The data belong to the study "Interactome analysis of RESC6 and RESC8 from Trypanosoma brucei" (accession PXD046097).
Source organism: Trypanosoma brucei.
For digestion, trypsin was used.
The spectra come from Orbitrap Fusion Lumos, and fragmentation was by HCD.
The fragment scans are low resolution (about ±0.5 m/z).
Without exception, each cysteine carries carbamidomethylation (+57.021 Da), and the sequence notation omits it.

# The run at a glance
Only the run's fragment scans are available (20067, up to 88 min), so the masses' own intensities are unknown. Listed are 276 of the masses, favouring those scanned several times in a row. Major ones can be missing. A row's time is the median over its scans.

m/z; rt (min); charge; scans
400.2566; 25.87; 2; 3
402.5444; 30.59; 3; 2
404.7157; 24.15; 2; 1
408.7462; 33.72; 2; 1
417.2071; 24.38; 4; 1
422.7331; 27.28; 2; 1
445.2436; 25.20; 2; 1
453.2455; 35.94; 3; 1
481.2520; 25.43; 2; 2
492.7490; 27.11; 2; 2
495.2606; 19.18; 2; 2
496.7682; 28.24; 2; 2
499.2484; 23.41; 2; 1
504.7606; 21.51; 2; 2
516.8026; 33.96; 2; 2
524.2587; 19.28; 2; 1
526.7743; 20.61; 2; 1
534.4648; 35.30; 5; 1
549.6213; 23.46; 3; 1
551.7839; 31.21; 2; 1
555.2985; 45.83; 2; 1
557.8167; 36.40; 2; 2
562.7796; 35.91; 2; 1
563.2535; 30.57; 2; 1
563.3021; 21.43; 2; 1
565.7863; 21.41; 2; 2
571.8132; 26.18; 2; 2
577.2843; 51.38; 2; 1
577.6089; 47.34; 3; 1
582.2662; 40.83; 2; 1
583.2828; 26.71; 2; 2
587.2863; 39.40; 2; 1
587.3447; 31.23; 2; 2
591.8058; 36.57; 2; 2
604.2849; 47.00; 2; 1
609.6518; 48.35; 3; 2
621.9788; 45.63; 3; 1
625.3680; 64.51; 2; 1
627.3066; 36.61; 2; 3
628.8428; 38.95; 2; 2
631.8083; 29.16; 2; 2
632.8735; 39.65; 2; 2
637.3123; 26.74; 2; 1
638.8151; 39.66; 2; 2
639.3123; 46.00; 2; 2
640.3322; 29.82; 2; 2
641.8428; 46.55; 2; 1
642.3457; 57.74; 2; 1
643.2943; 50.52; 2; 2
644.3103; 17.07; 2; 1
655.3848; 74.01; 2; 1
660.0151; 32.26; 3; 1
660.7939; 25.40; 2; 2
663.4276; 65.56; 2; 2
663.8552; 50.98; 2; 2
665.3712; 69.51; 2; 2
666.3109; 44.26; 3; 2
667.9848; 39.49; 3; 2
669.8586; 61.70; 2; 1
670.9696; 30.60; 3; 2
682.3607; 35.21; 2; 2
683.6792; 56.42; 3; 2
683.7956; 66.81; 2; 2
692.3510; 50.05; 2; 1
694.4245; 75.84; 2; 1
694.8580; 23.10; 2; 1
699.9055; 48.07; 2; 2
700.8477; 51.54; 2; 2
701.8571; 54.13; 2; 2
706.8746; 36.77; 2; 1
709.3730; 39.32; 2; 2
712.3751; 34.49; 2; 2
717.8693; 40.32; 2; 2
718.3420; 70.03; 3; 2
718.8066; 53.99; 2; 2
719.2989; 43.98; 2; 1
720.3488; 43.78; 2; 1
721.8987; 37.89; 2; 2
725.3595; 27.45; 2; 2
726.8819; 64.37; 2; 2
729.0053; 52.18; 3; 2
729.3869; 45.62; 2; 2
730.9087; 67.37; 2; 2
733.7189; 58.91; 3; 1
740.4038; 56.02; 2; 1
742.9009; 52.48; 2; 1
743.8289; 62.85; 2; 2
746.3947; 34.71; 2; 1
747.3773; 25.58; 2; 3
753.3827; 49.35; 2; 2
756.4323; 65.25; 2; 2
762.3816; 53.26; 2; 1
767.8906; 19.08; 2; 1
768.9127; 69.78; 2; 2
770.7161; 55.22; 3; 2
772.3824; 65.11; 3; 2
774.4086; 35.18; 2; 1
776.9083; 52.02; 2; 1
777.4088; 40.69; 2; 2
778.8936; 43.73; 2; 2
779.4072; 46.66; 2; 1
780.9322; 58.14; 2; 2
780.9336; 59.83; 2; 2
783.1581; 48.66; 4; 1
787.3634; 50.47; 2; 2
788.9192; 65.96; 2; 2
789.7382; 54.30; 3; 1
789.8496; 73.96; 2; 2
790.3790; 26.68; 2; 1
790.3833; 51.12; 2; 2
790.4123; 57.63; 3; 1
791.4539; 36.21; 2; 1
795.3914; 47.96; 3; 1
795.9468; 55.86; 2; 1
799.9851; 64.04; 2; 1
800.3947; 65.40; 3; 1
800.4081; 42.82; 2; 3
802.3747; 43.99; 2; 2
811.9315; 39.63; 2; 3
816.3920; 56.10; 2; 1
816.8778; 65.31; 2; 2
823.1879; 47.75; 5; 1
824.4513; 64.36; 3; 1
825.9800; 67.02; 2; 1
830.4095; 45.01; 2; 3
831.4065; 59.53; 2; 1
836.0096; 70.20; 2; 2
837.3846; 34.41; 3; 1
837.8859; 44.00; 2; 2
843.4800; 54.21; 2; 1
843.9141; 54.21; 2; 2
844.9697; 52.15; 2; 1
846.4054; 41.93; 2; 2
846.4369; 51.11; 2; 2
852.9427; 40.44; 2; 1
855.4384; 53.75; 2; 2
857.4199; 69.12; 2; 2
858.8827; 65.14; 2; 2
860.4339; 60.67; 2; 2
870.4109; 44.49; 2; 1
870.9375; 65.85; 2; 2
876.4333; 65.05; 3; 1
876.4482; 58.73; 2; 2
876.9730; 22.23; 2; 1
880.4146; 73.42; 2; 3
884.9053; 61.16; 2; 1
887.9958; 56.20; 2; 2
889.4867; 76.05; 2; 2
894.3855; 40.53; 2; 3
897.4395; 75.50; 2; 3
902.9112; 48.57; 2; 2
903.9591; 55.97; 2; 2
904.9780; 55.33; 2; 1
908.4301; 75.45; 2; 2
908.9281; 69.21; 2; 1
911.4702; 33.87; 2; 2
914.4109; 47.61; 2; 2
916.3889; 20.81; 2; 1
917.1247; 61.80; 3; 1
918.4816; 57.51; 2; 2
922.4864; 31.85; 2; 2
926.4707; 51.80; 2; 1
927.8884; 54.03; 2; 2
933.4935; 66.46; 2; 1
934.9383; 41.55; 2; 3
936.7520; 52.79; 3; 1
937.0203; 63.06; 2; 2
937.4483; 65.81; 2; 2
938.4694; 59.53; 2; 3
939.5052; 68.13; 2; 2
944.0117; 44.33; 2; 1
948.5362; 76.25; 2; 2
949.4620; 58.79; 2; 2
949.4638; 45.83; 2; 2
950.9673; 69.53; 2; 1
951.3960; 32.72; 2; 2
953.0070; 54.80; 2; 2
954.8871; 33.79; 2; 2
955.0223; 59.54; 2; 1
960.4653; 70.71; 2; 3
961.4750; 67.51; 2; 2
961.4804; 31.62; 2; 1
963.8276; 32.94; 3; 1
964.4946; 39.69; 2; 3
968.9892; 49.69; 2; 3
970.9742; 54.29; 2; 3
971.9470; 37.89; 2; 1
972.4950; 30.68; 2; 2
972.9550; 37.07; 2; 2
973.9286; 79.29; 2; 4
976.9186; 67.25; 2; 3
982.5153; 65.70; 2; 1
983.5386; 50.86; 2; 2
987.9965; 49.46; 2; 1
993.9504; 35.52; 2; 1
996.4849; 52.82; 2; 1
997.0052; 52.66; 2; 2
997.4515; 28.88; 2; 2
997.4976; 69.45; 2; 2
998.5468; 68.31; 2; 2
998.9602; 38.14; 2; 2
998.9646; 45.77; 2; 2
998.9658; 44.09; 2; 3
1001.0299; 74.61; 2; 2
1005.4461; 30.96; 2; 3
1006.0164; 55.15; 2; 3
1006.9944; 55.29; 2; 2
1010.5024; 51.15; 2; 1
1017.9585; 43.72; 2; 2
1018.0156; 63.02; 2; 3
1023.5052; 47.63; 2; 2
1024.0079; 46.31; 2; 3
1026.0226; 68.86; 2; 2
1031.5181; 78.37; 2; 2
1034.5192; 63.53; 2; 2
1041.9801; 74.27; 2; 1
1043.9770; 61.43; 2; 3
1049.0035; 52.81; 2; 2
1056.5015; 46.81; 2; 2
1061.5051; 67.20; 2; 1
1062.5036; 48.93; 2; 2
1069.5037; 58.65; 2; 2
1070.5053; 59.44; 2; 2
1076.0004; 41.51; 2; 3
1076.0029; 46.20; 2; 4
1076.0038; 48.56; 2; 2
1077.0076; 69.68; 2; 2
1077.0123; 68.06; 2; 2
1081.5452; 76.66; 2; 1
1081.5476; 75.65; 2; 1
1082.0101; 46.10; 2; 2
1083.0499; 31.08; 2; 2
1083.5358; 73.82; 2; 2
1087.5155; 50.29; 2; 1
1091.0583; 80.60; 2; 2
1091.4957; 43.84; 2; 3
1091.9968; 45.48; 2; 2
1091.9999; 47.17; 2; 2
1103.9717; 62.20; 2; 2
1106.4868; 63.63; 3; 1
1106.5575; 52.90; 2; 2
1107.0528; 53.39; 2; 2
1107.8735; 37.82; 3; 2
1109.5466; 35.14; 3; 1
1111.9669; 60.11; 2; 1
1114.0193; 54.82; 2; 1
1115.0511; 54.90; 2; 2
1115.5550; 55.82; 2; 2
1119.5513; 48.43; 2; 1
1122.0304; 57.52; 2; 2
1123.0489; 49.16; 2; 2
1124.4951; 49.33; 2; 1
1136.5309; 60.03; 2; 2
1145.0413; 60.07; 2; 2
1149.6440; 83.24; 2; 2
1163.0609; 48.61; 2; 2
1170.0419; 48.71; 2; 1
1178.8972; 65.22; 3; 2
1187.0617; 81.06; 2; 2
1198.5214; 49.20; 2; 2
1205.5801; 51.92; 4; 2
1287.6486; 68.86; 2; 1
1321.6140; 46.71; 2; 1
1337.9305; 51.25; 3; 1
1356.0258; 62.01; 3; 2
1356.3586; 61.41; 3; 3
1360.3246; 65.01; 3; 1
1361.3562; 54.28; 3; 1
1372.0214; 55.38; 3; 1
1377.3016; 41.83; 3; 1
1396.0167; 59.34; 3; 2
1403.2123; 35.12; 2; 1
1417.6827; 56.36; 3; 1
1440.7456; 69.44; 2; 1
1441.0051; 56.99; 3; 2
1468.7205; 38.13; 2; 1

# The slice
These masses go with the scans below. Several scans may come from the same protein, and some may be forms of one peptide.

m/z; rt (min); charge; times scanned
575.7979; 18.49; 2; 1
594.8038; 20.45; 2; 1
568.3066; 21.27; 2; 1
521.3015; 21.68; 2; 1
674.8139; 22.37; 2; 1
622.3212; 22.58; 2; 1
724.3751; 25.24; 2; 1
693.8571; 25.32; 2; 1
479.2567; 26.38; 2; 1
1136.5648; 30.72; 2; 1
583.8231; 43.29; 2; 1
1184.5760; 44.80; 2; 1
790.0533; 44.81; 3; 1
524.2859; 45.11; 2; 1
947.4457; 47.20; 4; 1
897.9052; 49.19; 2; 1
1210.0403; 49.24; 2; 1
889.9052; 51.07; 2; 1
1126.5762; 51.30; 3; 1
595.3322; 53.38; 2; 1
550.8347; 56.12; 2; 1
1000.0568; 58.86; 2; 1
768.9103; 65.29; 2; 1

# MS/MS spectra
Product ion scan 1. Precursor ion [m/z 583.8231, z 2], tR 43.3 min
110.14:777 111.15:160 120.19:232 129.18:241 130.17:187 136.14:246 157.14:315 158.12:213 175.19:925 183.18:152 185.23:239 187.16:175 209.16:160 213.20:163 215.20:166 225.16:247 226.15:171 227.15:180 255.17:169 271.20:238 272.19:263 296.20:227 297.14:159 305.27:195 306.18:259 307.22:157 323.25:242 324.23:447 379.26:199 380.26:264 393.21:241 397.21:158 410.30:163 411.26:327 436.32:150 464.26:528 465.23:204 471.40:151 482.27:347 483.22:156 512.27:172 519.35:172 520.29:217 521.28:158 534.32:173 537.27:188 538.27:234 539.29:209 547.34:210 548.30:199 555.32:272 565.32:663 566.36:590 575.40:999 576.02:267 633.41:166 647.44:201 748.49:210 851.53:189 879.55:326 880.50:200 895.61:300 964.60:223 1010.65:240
Top hit: RDYVITMIR (prob. 99%)
Source protein: Uncharacterized protein (Tb10.61.0540, Q387T8)
Matched peaks:
mz,ion
175.19,y1
520.29,y4
633.41,y5
895.61,y7
1010.65,y8
272.19,b2
534.32,b4
647.44,b5
324.23,b5++
748.49,b6
879.55,b7
157.14,y1-H2O
255.17,b2-NH3
129.18,a1
851.53,a7
964.60,a8
136.14,immonium Y
880.50,b7 13C

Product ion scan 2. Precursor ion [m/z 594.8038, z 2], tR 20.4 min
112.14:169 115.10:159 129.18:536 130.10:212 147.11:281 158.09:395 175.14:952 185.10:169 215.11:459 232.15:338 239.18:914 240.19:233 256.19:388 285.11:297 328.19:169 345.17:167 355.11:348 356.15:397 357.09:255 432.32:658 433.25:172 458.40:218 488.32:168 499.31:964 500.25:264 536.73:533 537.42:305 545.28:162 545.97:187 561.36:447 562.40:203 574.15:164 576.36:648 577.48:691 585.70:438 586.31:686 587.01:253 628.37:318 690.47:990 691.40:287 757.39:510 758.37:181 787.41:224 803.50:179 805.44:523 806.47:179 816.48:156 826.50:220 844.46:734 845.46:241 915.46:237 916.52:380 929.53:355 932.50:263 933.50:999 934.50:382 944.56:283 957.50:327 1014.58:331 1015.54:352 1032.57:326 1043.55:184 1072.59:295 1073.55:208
Top hit: VRQDEESIGR (prob. 99%)
Source protein: Uncharacterized protein (Tb07.28B13.90, Q57WI9)
Matched peaks:
mz,ion
175.14,y1
232.15,y2
345.17,y3
432.32,y4
561.36,y5
690.47,y6
805.44,y7
933.50,y8
545.28,y9++
256.19,b2
499.31,b4
628.37,b5
757.39,b6
844.46,b7
957.50,b8
1014.58,b9
328.19,y3-NH3
787.41,y7-H2O
915.46,y8-H2O
458.40,y8-H2O++
1072.59,y9-NH3
239.18,b2-NH3
826.50,b7-H2O
816.48,a7
585.70,precursor-H2O++
433.25,y4 13C
500.25,b4 13C
562.40,y5 13C
691.40,y6 13C
758.37,b6 13C
806.47,y7 13C
845.46,b7 13C
934.50,y8 13C
1073.55,y9-NH3 13C

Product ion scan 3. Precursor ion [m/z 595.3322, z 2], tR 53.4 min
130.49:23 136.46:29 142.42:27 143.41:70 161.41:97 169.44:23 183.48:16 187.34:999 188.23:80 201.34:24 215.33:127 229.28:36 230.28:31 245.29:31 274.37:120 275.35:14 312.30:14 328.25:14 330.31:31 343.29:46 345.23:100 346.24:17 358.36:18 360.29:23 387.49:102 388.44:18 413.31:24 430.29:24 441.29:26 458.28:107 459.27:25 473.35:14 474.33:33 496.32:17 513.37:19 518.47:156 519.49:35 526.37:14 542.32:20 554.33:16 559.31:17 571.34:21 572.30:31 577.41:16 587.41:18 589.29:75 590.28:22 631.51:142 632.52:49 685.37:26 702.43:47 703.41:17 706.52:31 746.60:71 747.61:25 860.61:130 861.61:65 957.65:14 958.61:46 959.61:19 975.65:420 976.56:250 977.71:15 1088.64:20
Top hit: no peptide assigned

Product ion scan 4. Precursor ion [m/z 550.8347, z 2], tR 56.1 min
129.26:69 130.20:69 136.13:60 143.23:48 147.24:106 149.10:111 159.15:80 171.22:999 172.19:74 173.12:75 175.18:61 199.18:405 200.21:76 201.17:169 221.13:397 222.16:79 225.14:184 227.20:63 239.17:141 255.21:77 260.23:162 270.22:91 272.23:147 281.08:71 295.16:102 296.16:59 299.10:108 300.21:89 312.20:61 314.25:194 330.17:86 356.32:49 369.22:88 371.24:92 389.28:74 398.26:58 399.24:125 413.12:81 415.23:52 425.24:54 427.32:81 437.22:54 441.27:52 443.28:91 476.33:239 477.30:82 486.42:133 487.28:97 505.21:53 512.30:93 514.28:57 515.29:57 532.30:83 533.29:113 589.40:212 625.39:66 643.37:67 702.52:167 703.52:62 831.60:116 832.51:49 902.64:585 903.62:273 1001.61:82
Top hit: VVAEILSELK (prob. 99%)
Source protein: Uncharacterized protein (Tb07.28B13.90, Q57WI9)
Matched peaks:
mz,ion
147.24,y1
260.23,y2
389.28,y3
476.33,y4
589.40,y5
295.16,y5++
702.52,y6
831.60,y7
902.64,y8
1001.61,y9
199.18,b2
270.22,b3
399.24,b4
512.30,b5
625.39,b6
130.20,y1-NH3
171.22,a2
371.24,a4 or y3-H2O
477.30,y4 13C
703.52,y6 13C
832.51,y7 13C
903.62,y8 13C

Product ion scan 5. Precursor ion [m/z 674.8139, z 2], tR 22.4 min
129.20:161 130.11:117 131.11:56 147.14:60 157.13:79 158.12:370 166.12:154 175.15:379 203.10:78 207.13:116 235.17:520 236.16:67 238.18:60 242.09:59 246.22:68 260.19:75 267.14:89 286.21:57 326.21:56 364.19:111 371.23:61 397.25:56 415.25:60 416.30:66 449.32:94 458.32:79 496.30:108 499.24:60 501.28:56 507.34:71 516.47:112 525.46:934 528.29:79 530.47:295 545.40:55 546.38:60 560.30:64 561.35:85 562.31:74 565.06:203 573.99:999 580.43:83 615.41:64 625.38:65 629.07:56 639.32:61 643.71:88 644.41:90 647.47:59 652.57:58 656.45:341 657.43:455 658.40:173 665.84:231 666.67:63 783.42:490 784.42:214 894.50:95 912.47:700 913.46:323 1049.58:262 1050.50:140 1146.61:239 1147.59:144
Top hit: TTPHEGTESSFR (prob. 98%)
Source protein: Uncharacterized protein (Tb07.28B13.90, Q57WI9)
Matched peaks:
mz,ion
496.30,y4
625.38,y5
783.42,y7
912.47,y8
1049.58,y9
525.46,y9++
1146.61,y10
573.99,y10++
203.10,b2
157.13,y1-H2O
158.12,y1-NH3
894.50,y8-H2O
516.47,y9-H2O++
175.15,y1 or a2
665.84,precursor-H2O++
784.42,y7 13C
913.46,y8 13C
1050.50,y9 13C
1147.59,y10 13C

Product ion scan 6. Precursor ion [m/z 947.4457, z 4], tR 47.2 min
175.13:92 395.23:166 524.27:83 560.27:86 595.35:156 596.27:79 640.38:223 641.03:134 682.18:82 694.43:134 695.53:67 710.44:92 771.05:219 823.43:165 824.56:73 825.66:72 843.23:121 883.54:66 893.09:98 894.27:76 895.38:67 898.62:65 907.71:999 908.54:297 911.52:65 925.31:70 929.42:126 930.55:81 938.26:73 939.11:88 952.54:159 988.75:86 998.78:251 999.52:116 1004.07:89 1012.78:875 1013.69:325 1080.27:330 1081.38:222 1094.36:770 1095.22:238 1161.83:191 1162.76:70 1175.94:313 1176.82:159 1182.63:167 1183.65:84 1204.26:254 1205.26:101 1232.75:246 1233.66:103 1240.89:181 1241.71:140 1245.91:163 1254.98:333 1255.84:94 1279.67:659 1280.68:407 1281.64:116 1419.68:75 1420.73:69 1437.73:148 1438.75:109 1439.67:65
Top hit: RVELQQEAEERGDSGEPLYYGTPTEEEVAEGYR (prob. 99%)
Source protein: Uncharacterized protein (Tb10.61.0540, Q387T8)
Matched peaks:
mz,ion
175.13,y1
395.23,y3
524.27,y4
595.35,y5
694.43,y6
823.43,y7
952.54,y8
1182.63,y10
1279.67,y11
640.38,y11++
1437.73,y13
939.11,y16++
1080.27,y19++
883.54,b7
771.05,b13++
843.23,b15++
907.71,b16++
1012.78,b18++
1094.36,b19++
1175.94,b20++
1204.26,b21++
1254.98,b22++
1419.68,y13-H2O
898.62,b16-H2O++
596.27,y5 13C
695.53,y6 13C
824.56,y7 13C
1183.65,y10 13C
1280.68,y11 13C
1438.75,y13 13C

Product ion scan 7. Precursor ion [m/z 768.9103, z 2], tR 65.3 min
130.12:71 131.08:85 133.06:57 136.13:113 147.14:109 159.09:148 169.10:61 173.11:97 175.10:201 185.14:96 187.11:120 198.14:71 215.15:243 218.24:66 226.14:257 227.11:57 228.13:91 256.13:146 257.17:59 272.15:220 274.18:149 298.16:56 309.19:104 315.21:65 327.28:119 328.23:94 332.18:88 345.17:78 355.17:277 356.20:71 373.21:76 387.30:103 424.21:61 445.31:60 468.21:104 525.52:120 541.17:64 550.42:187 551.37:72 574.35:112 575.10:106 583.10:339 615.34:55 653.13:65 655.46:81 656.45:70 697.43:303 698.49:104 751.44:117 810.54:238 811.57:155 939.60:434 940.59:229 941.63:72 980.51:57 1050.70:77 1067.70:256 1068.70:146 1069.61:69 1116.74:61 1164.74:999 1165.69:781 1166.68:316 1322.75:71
Top hit: VDGTPQELFYLVR (prob. 99%)
Source protein: Uncharacterized protein (Tb11.01.5240, Q382H0)
Matched peaks:
mz,ion
175.10,y1
274.18,y2
387.30,y3
550.42,y4
697.43,y5
810.54,y6
939.60,y7
1067.70,y8
1164.74,y9
583.10,y9++
1322.75,y11
215.15,b2
272.15,b3
373.21,b4
256.13,y2-H2O
1050.70,y8-NH3
525.52,y8-H2O++
198.14,b2-NH3
355.17,b4-H2O
187.11,a2
345.17,a4
136.13,immonium Y
551.37,y4 13C
698.49,y5 13C
811.57,y6 13C
940.59,y7 13C
1068.70,y8 13C
1165.69,y9 13C

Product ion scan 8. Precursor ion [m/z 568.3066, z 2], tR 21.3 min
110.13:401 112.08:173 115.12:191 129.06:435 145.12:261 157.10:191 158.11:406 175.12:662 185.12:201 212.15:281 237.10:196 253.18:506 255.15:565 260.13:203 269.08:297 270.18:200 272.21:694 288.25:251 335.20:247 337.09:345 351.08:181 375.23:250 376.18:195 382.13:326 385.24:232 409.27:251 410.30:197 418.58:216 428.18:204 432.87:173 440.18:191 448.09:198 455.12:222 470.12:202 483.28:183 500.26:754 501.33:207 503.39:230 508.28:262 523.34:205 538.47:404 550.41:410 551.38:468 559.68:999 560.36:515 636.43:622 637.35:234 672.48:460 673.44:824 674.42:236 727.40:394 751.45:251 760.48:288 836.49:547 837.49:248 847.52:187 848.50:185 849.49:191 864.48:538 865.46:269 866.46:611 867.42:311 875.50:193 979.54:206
Top hit: LRDDLNHPR (prob. 99%)
Source protein: Uncharacterized protein (Tb06.28P18.1040, Q585M2)
Matched peaks:
mz,ion
175.12,y1
272.21,y2
409.27,y3
523.34,y4
636.43,y5
751.45,y6
866.46,y7
270.18,b2
385.24,b3
500.26,b4
727.40,b6
864.48,b7
432.87,b7++
157.10,y1-H2O
253.18,b2-NH3
483.28,b4-NH3
847.52,b7-NH3
559.68,precursor-H2O++
110.13,immonium H
501.33,b4 13C
637.35,y5 13C
865.46,b7 13C
867.42,y7 13C

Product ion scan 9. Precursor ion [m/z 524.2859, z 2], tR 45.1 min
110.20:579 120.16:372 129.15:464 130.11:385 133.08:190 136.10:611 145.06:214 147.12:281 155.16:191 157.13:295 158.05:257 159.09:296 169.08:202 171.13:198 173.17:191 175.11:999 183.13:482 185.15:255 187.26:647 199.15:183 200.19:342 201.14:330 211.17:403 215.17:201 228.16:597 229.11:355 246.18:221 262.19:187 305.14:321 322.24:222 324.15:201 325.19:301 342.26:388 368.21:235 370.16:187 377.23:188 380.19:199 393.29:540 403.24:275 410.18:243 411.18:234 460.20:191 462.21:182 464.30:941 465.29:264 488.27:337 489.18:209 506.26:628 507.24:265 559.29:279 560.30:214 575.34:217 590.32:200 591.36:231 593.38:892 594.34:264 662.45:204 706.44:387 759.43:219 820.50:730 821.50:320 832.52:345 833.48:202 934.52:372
Top hit: LNNLEAAFR (prob. 99%)
Source protein: Uncharacterized protein (Tb07.28B13.90, Q57WI9)
Matched peaks:
mz,ion
175.11,y1
322.24,y2
393.29,y3
464.30,y4
593.38,y5
706.44,y6
820.50,y7
934.52,y8
228.16,b2
342.26,b3
157.13,y1-H2O
575.34,y5-H2O
211.17,b2-NH3
324.15,b3-H2O
325.19,b3-NH3
200.19,a2
120.16,immonium F
465.29,y4 13C
594.34,y5 13C
821.50,y7 13C

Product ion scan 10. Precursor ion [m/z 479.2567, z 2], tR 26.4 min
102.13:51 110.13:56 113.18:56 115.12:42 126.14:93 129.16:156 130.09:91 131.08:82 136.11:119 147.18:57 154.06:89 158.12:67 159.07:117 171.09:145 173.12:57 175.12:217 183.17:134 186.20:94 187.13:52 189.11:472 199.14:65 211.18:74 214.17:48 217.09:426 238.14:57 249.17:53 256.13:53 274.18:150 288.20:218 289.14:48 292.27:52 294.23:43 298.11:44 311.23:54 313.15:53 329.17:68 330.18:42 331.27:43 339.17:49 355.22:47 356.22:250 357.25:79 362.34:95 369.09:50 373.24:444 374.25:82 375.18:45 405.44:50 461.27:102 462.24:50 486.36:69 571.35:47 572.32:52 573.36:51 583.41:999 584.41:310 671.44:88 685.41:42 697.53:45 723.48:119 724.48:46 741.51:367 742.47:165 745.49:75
Top hit: SEGTPIPTR (prob. 99%)
Source protein: Uncharacterized protein (Tb10.61.0540, Q387T8)
Matched peaks:
mz,ion
175.12,y1
373.24,y3
486.36,y4
583.41,y5
741.51,y7
217.09,b2
274.18,b3
158.12,y1-NH3
355.22,y3-H2O
356.22,y3-NH3
723.48,y7-H2O
362.34,y7-H2O++
199.14,b2-H2O
256.13,b3-H2O
189.11,a2
374.25,y3 13C
584.41,y5 13C
742.47,y7 13C

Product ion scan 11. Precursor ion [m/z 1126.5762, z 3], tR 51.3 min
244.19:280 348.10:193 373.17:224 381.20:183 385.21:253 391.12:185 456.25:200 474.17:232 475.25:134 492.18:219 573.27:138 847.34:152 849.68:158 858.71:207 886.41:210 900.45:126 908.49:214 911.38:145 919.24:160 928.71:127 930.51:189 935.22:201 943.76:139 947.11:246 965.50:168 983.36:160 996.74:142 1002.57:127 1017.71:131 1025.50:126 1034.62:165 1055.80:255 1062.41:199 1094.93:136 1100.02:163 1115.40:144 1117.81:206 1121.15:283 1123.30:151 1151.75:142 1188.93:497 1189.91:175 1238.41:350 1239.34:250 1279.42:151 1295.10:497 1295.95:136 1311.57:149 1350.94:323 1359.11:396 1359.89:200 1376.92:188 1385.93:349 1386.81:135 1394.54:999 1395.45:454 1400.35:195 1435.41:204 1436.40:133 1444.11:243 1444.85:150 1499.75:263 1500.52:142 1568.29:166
Top hit: EFNTVAQLVEHNNALRPTYEETAAAVQHPK (prob. 99%)
Source protein: Uncharacterized protein (Tb10.61.0540, Q387T8)
Matched peaks:
mz,ion
244.19,y2
381.20,y3
1444.85,y13
849.68,y15++
1055.80,y19++
1188.93,y21++
1238.41,y22++
1295.10,y23++
1359.11,y24++
1394.54,y25++
1444.11,y26++
996.74,y27+++
391.12,b3
492.18,b4
1002.57,b9
919.24,b16++
1100.02,b19++
1279.42,b22++
1385.93,b25++
373.17,b3-H2O
474.17,b4-H2O
573.27,b5-H2O
886.41,b8-NH3
1034.62,y10-NH3 or y28+++

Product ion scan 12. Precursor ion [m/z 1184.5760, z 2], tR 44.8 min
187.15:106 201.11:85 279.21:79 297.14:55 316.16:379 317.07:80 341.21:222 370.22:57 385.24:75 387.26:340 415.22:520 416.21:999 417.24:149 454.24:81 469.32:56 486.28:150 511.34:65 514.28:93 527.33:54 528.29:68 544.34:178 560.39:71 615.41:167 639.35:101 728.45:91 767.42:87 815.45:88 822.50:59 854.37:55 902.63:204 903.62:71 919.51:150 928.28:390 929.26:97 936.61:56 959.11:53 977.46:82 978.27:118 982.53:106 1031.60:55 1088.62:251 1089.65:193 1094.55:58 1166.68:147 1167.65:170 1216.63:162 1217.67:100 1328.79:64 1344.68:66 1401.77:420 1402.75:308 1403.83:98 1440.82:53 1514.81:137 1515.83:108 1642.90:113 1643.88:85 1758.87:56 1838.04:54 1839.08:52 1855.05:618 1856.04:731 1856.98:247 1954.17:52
Top hit: AEDVVPDQLGQQGESSLAQPSGR (prob. 99%)
Source protein: Uncharacterized protein (Tb07.28B13.90, Q57WI9)
Matched peaks:
mz,ion
416.21,y4
544.34,y5
615.41,y6
728.45,y7
815.45,y8
902.63,y9
1031.60,y10
1088.62,y11
1216.63,y12
1344.68,y13
1401.77,y14
1514.81,y15
1642.90,y16
1855.05,y18
928.28,y18++
1954.17,y19
977.46,y19++
201.11,b2
316.16,b3
415.22,b4
514.28,b5
854.37,b8
527.33,y5-NH3
1838.04,y18-NH3
387.26,a4
486.28,a5
417.24,y4 13C
903.62,y9 13C
1089.65,y11 13C
1217.67,y12 13C
1402.75,y14 13C
1515.83,y15 13C
1643.88,y16 13C
1839.08,y18-NH3 13C
1856.04,y18 13C

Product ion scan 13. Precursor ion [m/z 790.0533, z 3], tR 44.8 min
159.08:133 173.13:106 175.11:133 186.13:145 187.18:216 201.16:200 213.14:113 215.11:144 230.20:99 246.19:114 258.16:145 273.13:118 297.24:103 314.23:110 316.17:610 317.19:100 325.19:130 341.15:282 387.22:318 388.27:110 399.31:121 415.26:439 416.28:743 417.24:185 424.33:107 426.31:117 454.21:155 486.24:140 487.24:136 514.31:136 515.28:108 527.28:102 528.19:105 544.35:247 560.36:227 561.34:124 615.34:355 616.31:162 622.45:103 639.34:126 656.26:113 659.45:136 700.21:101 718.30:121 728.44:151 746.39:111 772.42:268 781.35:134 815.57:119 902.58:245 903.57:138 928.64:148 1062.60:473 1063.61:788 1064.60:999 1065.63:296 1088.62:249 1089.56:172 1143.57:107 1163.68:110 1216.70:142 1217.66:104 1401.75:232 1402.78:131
The same neutral mass as scan 12, at another charge and at about the same time. The peaks in common include scan 12's y5, y6, y7, y8, y9, y11, y12 and y14.
Top hit: AEDVVPDQLGQQGESSLAQPSGR (prob. 99%)
Source protein: Uncharacterized protein (Tb07.28B13.90, Q57WI9)
Matched peaks:
mz,ion
175.11,y1
416.28,y4
544.35,y5
615.34,y6
728.44,y7
815.57,y8
902.58,y9
1088.62,y11
1216.70,y12
1401.75,y14
201.16,b2
316.17,b3
415.26,b4
514.31,b5
399.31,y4-NH3
527.28,y5-NH3
173.13,a2
387.22,a4
417.24,y4 13C
616.31,y6 13C
903.57,y9 13C
1089.56,y11 13C
1217.66,y12 13C
1402.78,y14 13C

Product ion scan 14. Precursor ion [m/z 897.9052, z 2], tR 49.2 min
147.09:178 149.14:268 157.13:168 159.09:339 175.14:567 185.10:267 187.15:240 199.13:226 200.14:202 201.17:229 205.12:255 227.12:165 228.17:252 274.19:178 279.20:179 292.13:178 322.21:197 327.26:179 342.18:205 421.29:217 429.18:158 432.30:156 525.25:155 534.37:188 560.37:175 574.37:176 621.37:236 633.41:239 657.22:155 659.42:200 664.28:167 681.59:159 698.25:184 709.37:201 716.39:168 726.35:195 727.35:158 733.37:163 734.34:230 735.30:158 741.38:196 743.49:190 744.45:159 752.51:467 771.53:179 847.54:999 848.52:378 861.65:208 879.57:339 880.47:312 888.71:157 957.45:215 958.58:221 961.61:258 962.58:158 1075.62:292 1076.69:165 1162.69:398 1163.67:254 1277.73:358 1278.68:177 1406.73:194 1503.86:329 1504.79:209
Top hit: GM[Oxidation]SPEDSNNPESLFVR (prob. 99%)
Source protein: Uncharacterized protein (Tb07.28B13.90, Q57WI9)
Matched peaks:
mz,ion
175.14,y1
421.29,y3
534.37,y4
621.37,y5
847.54,y7
961.61,y8
1075.62,y9
1162.69,y10
1277.73,y11
1406.73,y12
1503.86,y13
752.51,y13++
205.12,b2
292.13,b3
633.41,b6
157.13,y1-H2O
733.37,y6-NH3
187.15,b2-H2O
274.19,b3-H2O or y2
848.52,y7 13C
962.58,y8 13C
1076.69,y9 13C
1163.67,y10 13C
1278.68,y11 13C
1504.79,y13 13C

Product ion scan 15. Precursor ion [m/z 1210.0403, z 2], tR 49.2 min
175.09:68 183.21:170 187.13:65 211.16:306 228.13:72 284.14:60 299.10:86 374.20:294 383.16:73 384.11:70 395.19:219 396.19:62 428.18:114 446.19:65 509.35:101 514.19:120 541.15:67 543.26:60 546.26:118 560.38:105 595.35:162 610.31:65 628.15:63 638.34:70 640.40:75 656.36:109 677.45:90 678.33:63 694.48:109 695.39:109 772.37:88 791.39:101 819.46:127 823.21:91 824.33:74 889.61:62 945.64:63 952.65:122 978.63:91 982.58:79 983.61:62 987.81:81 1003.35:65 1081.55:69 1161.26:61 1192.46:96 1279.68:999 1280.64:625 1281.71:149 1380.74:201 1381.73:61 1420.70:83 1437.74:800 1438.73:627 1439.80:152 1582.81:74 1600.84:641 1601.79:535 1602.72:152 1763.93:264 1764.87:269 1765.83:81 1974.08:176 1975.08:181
Compared with scan 6, the neutral mass is about 1367.69 Da lighter. Shared peaks include scan 6's y1, y3, y5, y6, y8, y11, y11++ and y13.
Top hit: GDSGEPLYYGTPTEEEVAEGYR (prob. 99%)
Source protein: Uncharacterized protein (Tb10.61.0540, Q387T8)
Matched peaks:
mz,ion
175.09,y1
395.19,y3
595.35,y5
694.48,y6
952.65,y8
1081.55,y9
1279.68,y11
640.40,y11++
1380.74,y12
1437.74,y13
1600.84,y14
1763.93,y15
1974.08,y17
987.81,y17++
446.19,b5
543.26,b6
656.36,b7
819.46,b8
982.58,b9
677.45,y6-NH3
1420.70,y13-NH3
1582.81,y14-H2O
978.63,y17-H2O++
299.10,b4-H2O
428.18,b5-H2O
638.34,b7-H2O
791.39,a8
396.19,y3 13C
983.61,b9 13C
1280.64,y11 13C
1381.73,y12 13C
1438.73,y13 13C
1601.79,y14 13C
1764.87,y15 13C
1975.08,y17 13C

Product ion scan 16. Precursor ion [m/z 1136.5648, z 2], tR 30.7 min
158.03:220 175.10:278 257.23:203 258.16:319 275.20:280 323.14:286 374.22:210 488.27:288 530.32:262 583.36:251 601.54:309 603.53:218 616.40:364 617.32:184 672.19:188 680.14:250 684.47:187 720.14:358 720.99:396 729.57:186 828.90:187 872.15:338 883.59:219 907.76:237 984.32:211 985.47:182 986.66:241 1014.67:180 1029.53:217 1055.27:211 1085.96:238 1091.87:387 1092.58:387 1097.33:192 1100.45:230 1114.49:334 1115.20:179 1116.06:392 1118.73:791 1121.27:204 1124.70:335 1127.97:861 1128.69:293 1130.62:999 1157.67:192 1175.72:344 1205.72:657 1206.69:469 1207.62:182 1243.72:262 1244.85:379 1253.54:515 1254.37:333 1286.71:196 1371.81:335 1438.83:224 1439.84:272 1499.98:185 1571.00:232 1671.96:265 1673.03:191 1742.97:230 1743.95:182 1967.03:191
Top hit: GGSEGAAATAQKQEEQIQNVQK (prob. 99%)
Source protein: Uncharacterized protein (Tb07.28B13.90, Q57WI9)
Matched peaks:
mz,ion
275.20,y2
374.22,y3
488.27,y4
616.40,y5
729.57,y6
986.66,y8
1243.72,y10
1371.81,y11
1499.98,y12
1571.00,y13
1671.96,y14
1742.97,y15
872.15,y15++
907.76,y16++
530.32,b7
601.54,b8
1029.53,b12
1157.67,b13
1286.71,b14
828.90,b17++
257.23,y2-H2O
258.16,y2-NH3
583.36,b8-H2O
684.47,b9-H2O
883.59,b11-H2O
1127.97,precursor-H2O++
617.32,y5 13C
1673.03,y14 13C
1743.95,y15 13C

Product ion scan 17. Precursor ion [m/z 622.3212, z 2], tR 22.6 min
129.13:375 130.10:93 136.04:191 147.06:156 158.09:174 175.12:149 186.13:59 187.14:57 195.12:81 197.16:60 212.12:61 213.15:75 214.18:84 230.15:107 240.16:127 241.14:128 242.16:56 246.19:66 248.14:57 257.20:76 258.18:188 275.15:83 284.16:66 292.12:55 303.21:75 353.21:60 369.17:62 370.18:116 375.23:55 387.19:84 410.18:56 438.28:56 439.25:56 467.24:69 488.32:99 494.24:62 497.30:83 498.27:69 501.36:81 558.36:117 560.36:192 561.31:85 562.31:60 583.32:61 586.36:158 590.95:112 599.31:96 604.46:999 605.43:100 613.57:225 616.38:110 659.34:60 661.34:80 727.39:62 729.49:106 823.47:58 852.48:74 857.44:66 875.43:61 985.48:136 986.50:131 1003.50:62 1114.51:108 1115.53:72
Against scan 16, this peptide measures about 1028.49 Da lighter. Shared peaks include that scan's y2, y4, y5 and y6. Moved by the same mass: scan 16's b14 to 258.18 (b2 here).
Top hit: QEEQIQNVQK (prob. 99%)
Source protein: Uncharacterized protein (Tb07.28B13.90, Q57WI9)
Matched peaks:
mz,ion
147.06,y1
275.15,y2
488.32,y4
616.38,y5
729.49,y6
857.44,y7
558.36,y9++
258.18,b2
387.19,b3
129.13,y1-H2O
257.20,y2-H2O
599.31,y5-NH3
240.16,b2-H2O
241.14,b2-NH3
369.17,b3-H2O
370.18,b3-NH3
497.30,b4-H2O
852.48,b7-H2O
230.15,a2
613.57,precursor-H2O++

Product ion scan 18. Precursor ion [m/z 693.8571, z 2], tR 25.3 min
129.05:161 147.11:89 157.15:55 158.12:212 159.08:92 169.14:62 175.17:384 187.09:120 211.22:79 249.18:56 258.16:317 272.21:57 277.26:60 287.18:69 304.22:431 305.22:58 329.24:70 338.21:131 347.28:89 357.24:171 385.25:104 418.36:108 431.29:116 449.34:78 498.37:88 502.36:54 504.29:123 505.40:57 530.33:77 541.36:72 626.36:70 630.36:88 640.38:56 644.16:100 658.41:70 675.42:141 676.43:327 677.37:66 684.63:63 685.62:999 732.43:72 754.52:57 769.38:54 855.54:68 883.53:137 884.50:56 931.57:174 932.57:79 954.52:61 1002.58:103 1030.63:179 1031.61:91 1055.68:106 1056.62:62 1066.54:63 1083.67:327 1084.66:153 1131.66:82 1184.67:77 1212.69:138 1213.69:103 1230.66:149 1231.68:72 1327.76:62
Top hit: RVELQQEAEER (prob. 99%)
Source protein: Uncharacterized protein (Tb10.61.0540, Q387T8)
Matched peaks:
mz,ion
175.17,y1
304.22,y2
504.29,y4
1002.58,y8
1131.66,y9
1230.66,y10
385.25,b3
498.37,b4
626.36,b5
754.52,b6
883.53,b7
954.52,b8
1083.67,b9
1212.69,b10
157.15,y1-H2O
158.12,y1-NH3
287.18,y2-NH3
1066.54,b9-NH3
129.05,a1
357.24,a3
855.54,a7
1184.67,a10
505.40,y4 13C
884.50,b7 13C
1084.66,b9 13C
1213.69,b10 13C
1231.68,y10 13C

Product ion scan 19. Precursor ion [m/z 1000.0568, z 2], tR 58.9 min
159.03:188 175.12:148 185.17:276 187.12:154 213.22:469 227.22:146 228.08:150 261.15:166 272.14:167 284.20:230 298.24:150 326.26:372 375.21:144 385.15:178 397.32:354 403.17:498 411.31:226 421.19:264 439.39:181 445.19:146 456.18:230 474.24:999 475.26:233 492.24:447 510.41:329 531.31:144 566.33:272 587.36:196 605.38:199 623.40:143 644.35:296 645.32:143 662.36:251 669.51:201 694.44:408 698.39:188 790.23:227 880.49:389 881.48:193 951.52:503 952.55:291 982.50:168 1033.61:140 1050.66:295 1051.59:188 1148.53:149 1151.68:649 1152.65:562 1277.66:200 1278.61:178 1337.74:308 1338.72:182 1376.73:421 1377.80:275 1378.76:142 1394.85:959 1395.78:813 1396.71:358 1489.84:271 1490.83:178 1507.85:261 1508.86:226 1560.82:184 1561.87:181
Top hit: VLILAIVEDDEATKVENK (prob. 99%)
Source protein: Uncharacterized protein (Tb11.01.5240, Q382H0)
Matched peaks:
mz,ion
261.15,y2
1033.61,y9
1148.53,y10
1277.66,y11
1376.73,y12
1489.84,y13
1560.82,y14
213.22,b2
326.26,b3
439.39,b4
510.41,b5
623.40,b6
185.17,a2
298.24,a3
411.31,a4
1278.61,y11 13C
1377.80,y12 13C
1490.83,y13 13C
1561.87,y14 13C

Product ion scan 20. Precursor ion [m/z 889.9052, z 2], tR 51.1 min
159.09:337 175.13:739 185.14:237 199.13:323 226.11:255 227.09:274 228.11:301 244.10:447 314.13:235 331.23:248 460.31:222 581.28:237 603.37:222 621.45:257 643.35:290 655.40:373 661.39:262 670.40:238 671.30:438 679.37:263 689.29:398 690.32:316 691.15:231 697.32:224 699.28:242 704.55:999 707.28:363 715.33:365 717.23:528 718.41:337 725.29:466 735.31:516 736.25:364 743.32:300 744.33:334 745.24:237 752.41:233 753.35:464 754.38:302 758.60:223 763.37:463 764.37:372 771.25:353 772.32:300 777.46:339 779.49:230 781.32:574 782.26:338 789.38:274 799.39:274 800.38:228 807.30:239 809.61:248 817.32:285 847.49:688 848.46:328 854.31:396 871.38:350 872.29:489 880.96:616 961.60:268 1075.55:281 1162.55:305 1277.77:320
Compared with scan 14, the neutral mass is about 16.00 Da lighter. The peaks in common include that scan's y1, y5, y7, y8, y9, y10, y11 and y13++.
Top hit: GMSPEDSNNPESLFVR (prob. 99%)
Source protein: Uncharacterized protein (Tb07.28B13.90, Q57WI9)
Matched peaks:
mz,ion
175.13,y1
621.45,y5
847.49,y7
961.60,y8
1075.55,y9
1162.55,y10
1277.77,y11
752.41,y13++
603.37,y5-H2O
880.96,precursor-H2O++
848.46,y7 13C

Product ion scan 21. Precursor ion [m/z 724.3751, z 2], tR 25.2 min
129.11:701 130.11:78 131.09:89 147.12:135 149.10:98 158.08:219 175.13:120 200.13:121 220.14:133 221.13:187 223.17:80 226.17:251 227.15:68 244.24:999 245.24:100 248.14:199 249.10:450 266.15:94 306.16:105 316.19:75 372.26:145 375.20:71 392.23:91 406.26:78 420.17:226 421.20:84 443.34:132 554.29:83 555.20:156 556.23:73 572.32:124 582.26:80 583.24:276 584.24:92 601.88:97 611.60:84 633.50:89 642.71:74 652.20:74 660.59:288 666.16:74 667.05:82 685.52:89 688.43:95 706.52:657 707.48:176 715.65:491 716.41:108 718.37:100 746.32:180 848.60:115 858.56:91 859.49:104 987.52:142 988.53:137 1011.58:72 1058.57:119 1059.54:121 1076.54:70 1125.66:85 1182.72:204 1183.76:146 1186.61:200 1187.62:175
Top hit: QHGNYYLEAKPK (prob. 99%)
Source protein: 60S ribosomal protein L7, putative (Tb07.43M14.130, Q57V35)
Matched peaks:
mz,ion
147.12,y1
244.24,y2
372.26,y3
443.34,y4
685.52,y6
848.60,y7
1011.58,y8
1125.66,y9
1182.72,y10
660.59,y11++
266.15,b2
1076.54,b9
129.11,y1-H2O
226.17,y2-H2O
248.14,b2-H2O
249.10,b2-NH3
306.16,b3-NH3
420.17,b4-NH3
582.26,b5-H2O
583.24,b5-NH3
746.32,b6-NH3
859.49,b7-NH3
987.52,b8-H2O
1058.57,b9-H2O
1059.54,b9-NH3
1186.61,b10-H2O
554.29,y5-H2O or y9-H2O++
572.32,y5 or a5
715.65,precursor-H2O++
421.20,b4-NH3 13C
584.24,b5-NH3 13C
1183.76,y10 13C

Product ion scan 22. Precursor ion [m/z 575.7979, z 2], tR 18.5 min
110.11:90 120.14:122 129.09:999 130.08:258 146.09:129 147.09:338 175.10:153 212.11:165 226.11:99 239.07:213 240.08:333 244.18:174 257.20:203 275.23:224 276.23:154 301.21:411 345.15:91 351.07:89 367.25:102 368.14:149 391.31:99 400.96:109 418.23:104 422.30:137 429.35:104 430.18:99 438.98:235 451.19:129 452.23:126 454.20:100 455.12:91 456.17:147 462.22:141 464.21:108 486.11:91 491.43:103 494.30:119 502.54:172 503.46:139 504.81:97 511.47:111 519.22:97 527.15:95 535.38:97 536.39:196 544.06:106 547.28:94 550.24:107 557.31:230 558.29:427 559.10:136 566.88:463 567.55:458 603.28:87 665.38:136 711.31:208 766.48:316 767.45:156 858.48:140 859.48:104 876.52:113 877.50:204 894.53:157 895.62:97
Top hit: QQQTENFKK (prob. 99%)
Source protein: 60S ribosomal protein L7, putative (Tb07.43M14.130, Q57V35)
Matched peaks:
mz,ion
147.09,y1
275.23,y2
422.30,y3
536.39,y4
665.38,y5
766.48,y6
894.53,y7
257.20,b2
129.09,y1-H2O
877.50,y7-NH3
240.08,b2-NH3
367.25,b3-H2O
368.14,b3-NH3
711.31,b6-H2O
858.48,b7-H2O
876.52,b7 or y7-H2O
566.88,precursor-H2O++
120.14,immonium F
767.45,y6 13C
895.62,y7 13C

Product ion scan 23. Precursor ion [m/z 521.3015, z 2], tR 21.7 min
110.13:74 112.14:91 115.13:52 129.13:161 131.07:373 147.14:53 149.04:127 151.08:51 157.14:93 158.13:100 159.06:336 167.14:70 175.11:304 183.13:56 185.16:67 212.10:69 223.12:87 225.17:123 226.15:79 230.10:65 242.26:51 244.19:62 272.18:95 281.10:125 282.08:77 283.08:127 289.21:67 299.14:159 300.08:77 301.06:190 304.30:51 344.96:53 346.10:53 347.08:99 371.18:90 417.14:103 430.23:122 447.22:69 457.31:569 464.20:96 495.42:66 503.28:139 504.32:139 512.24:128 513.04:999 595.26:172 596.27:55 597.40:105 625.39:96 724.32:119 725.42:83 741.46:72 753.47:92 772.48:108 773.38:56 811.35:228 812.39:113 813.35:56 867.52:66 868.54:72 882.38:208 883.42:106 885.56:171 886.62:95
Top hit: RLNQLQNR (prob. 99%)
Source protein: Uncharacterized protein (Tb07.28B13.90, Q57WI9)
Matched peaks:
mz,ion
175.11,y1
289.21,y2
417.14,y3
772.48,y6
885.56,y7
625.39,b5
753.47,b6
867.52,b7
157.14,y1-H2O
158.13,y1-NH3
272.18,y2-NH3
868.54,y7-NH3
495.42,b4-NH3
129.13,a1
242.26,a2
773.38,y6 13C
886.62,y7 13C

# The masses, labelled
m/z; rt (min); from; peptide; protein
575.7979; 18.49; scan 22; QQQTENFKK; Tb07.43M14.130
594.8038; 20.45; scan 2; VRQDEESIGR; Tb07.28B13.90
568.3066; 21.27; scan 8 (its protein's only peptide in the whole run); LRDDLNHPR; Uncharacterized protein (Q585M2) (rests on one peptide)
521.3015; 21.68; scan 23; RLNQLQNR; Tb07.28B13.90
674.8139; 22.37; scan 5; TTPHEGTESSFR; Tb07.28B13.90
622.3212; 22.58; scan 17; QEEQIQNVQK; Tb07.28B13.90
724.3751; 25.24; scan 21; QHGNYYLEAKPK; Tb07.43M14.130
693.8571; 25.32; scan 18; RVELQQEAEER; Uncharacterized protein (Q387T8)
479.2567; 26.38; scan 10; SEGTPIPTR; Uncharacterized protein (Q387T8)
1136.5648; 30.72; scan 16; GGSEGAAATAQKQEEQIQNVQK; Tb07.28B13.90
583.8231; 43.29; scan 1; RDYVITMIR; Uncharacterized protein (Q387T8)
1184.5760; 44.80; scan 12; AEDVVPDQLGQQGESSLAQPSGR; Tb07.28B13.90
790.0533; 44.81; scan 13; AEDVVPDQLGQQGESSLAQPSGR; Tb07.28B13.90
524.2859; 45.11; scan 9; LNNLEAAFR; Tb07.28B13.90
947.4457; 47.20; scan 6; RVELQQEAEERGDSGEPLYYGTPTEEEVAEGYR; Uncharacterized protein (Q387T8)
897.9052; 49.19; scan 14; GM[Oxidation]SPEDSNNPESLFVR; Tb07.28B13.90
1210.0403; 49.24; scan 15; GDSGEPLYYGTPTEEEVAEGYR; Uncharacterized protein (Q387T8)
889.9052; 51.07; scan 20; GMSPEDSNNPESLFVR; Tb07.28B13.90
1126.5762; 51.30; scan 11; EFNTVAQLVEHNNALRPTYEETAAAVQHPK; Uncharacterized protein (Q387T8)
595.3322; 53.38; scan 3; no label; -
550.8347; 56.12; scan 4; VVAEILSELK; Tb07.28B13.90
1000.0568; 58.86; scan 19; VLILAIVEDDEATKVENK; Uncharacterized protein (Q382H0)
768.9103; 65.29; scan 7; VDGTPQELFYLVR; Uncharacterized protein (Q382H0)

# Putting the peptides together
- Scans 1, 6, 10, 11, 15 and 18: 6 peptides of Uncharacterized protein (Tb10.61.0540, Q387T8). These scans cover residues 3-11, 67-75, 118-150 and 175-204 of its 315 residues.
- Scans 2, 4, 5, 9, 12, 13, 14, 16, 17, 20 and 23: 9 peptides of Uncharacterized protein (Tb07.28B13.90, Q57WI9). These scans cover residues 230-252, 277-302, 306-315, 376-387, 445-453, 599-606 and 648-669 of its 849 residues.
- Scans 7 and 19: 2 peptides of Uncharacterized protein (Tb11.01.5240, Q382H0). These scans cover residues 2-19 and 656-668 of its 1624 residues.
- Scans 21 and 22: 2 peptides of 60S ribosomal protein L7, putative (Tb07.43M14.130, Q57V35). These scans cover residues 35-43 and 86-97 of its 257 residues.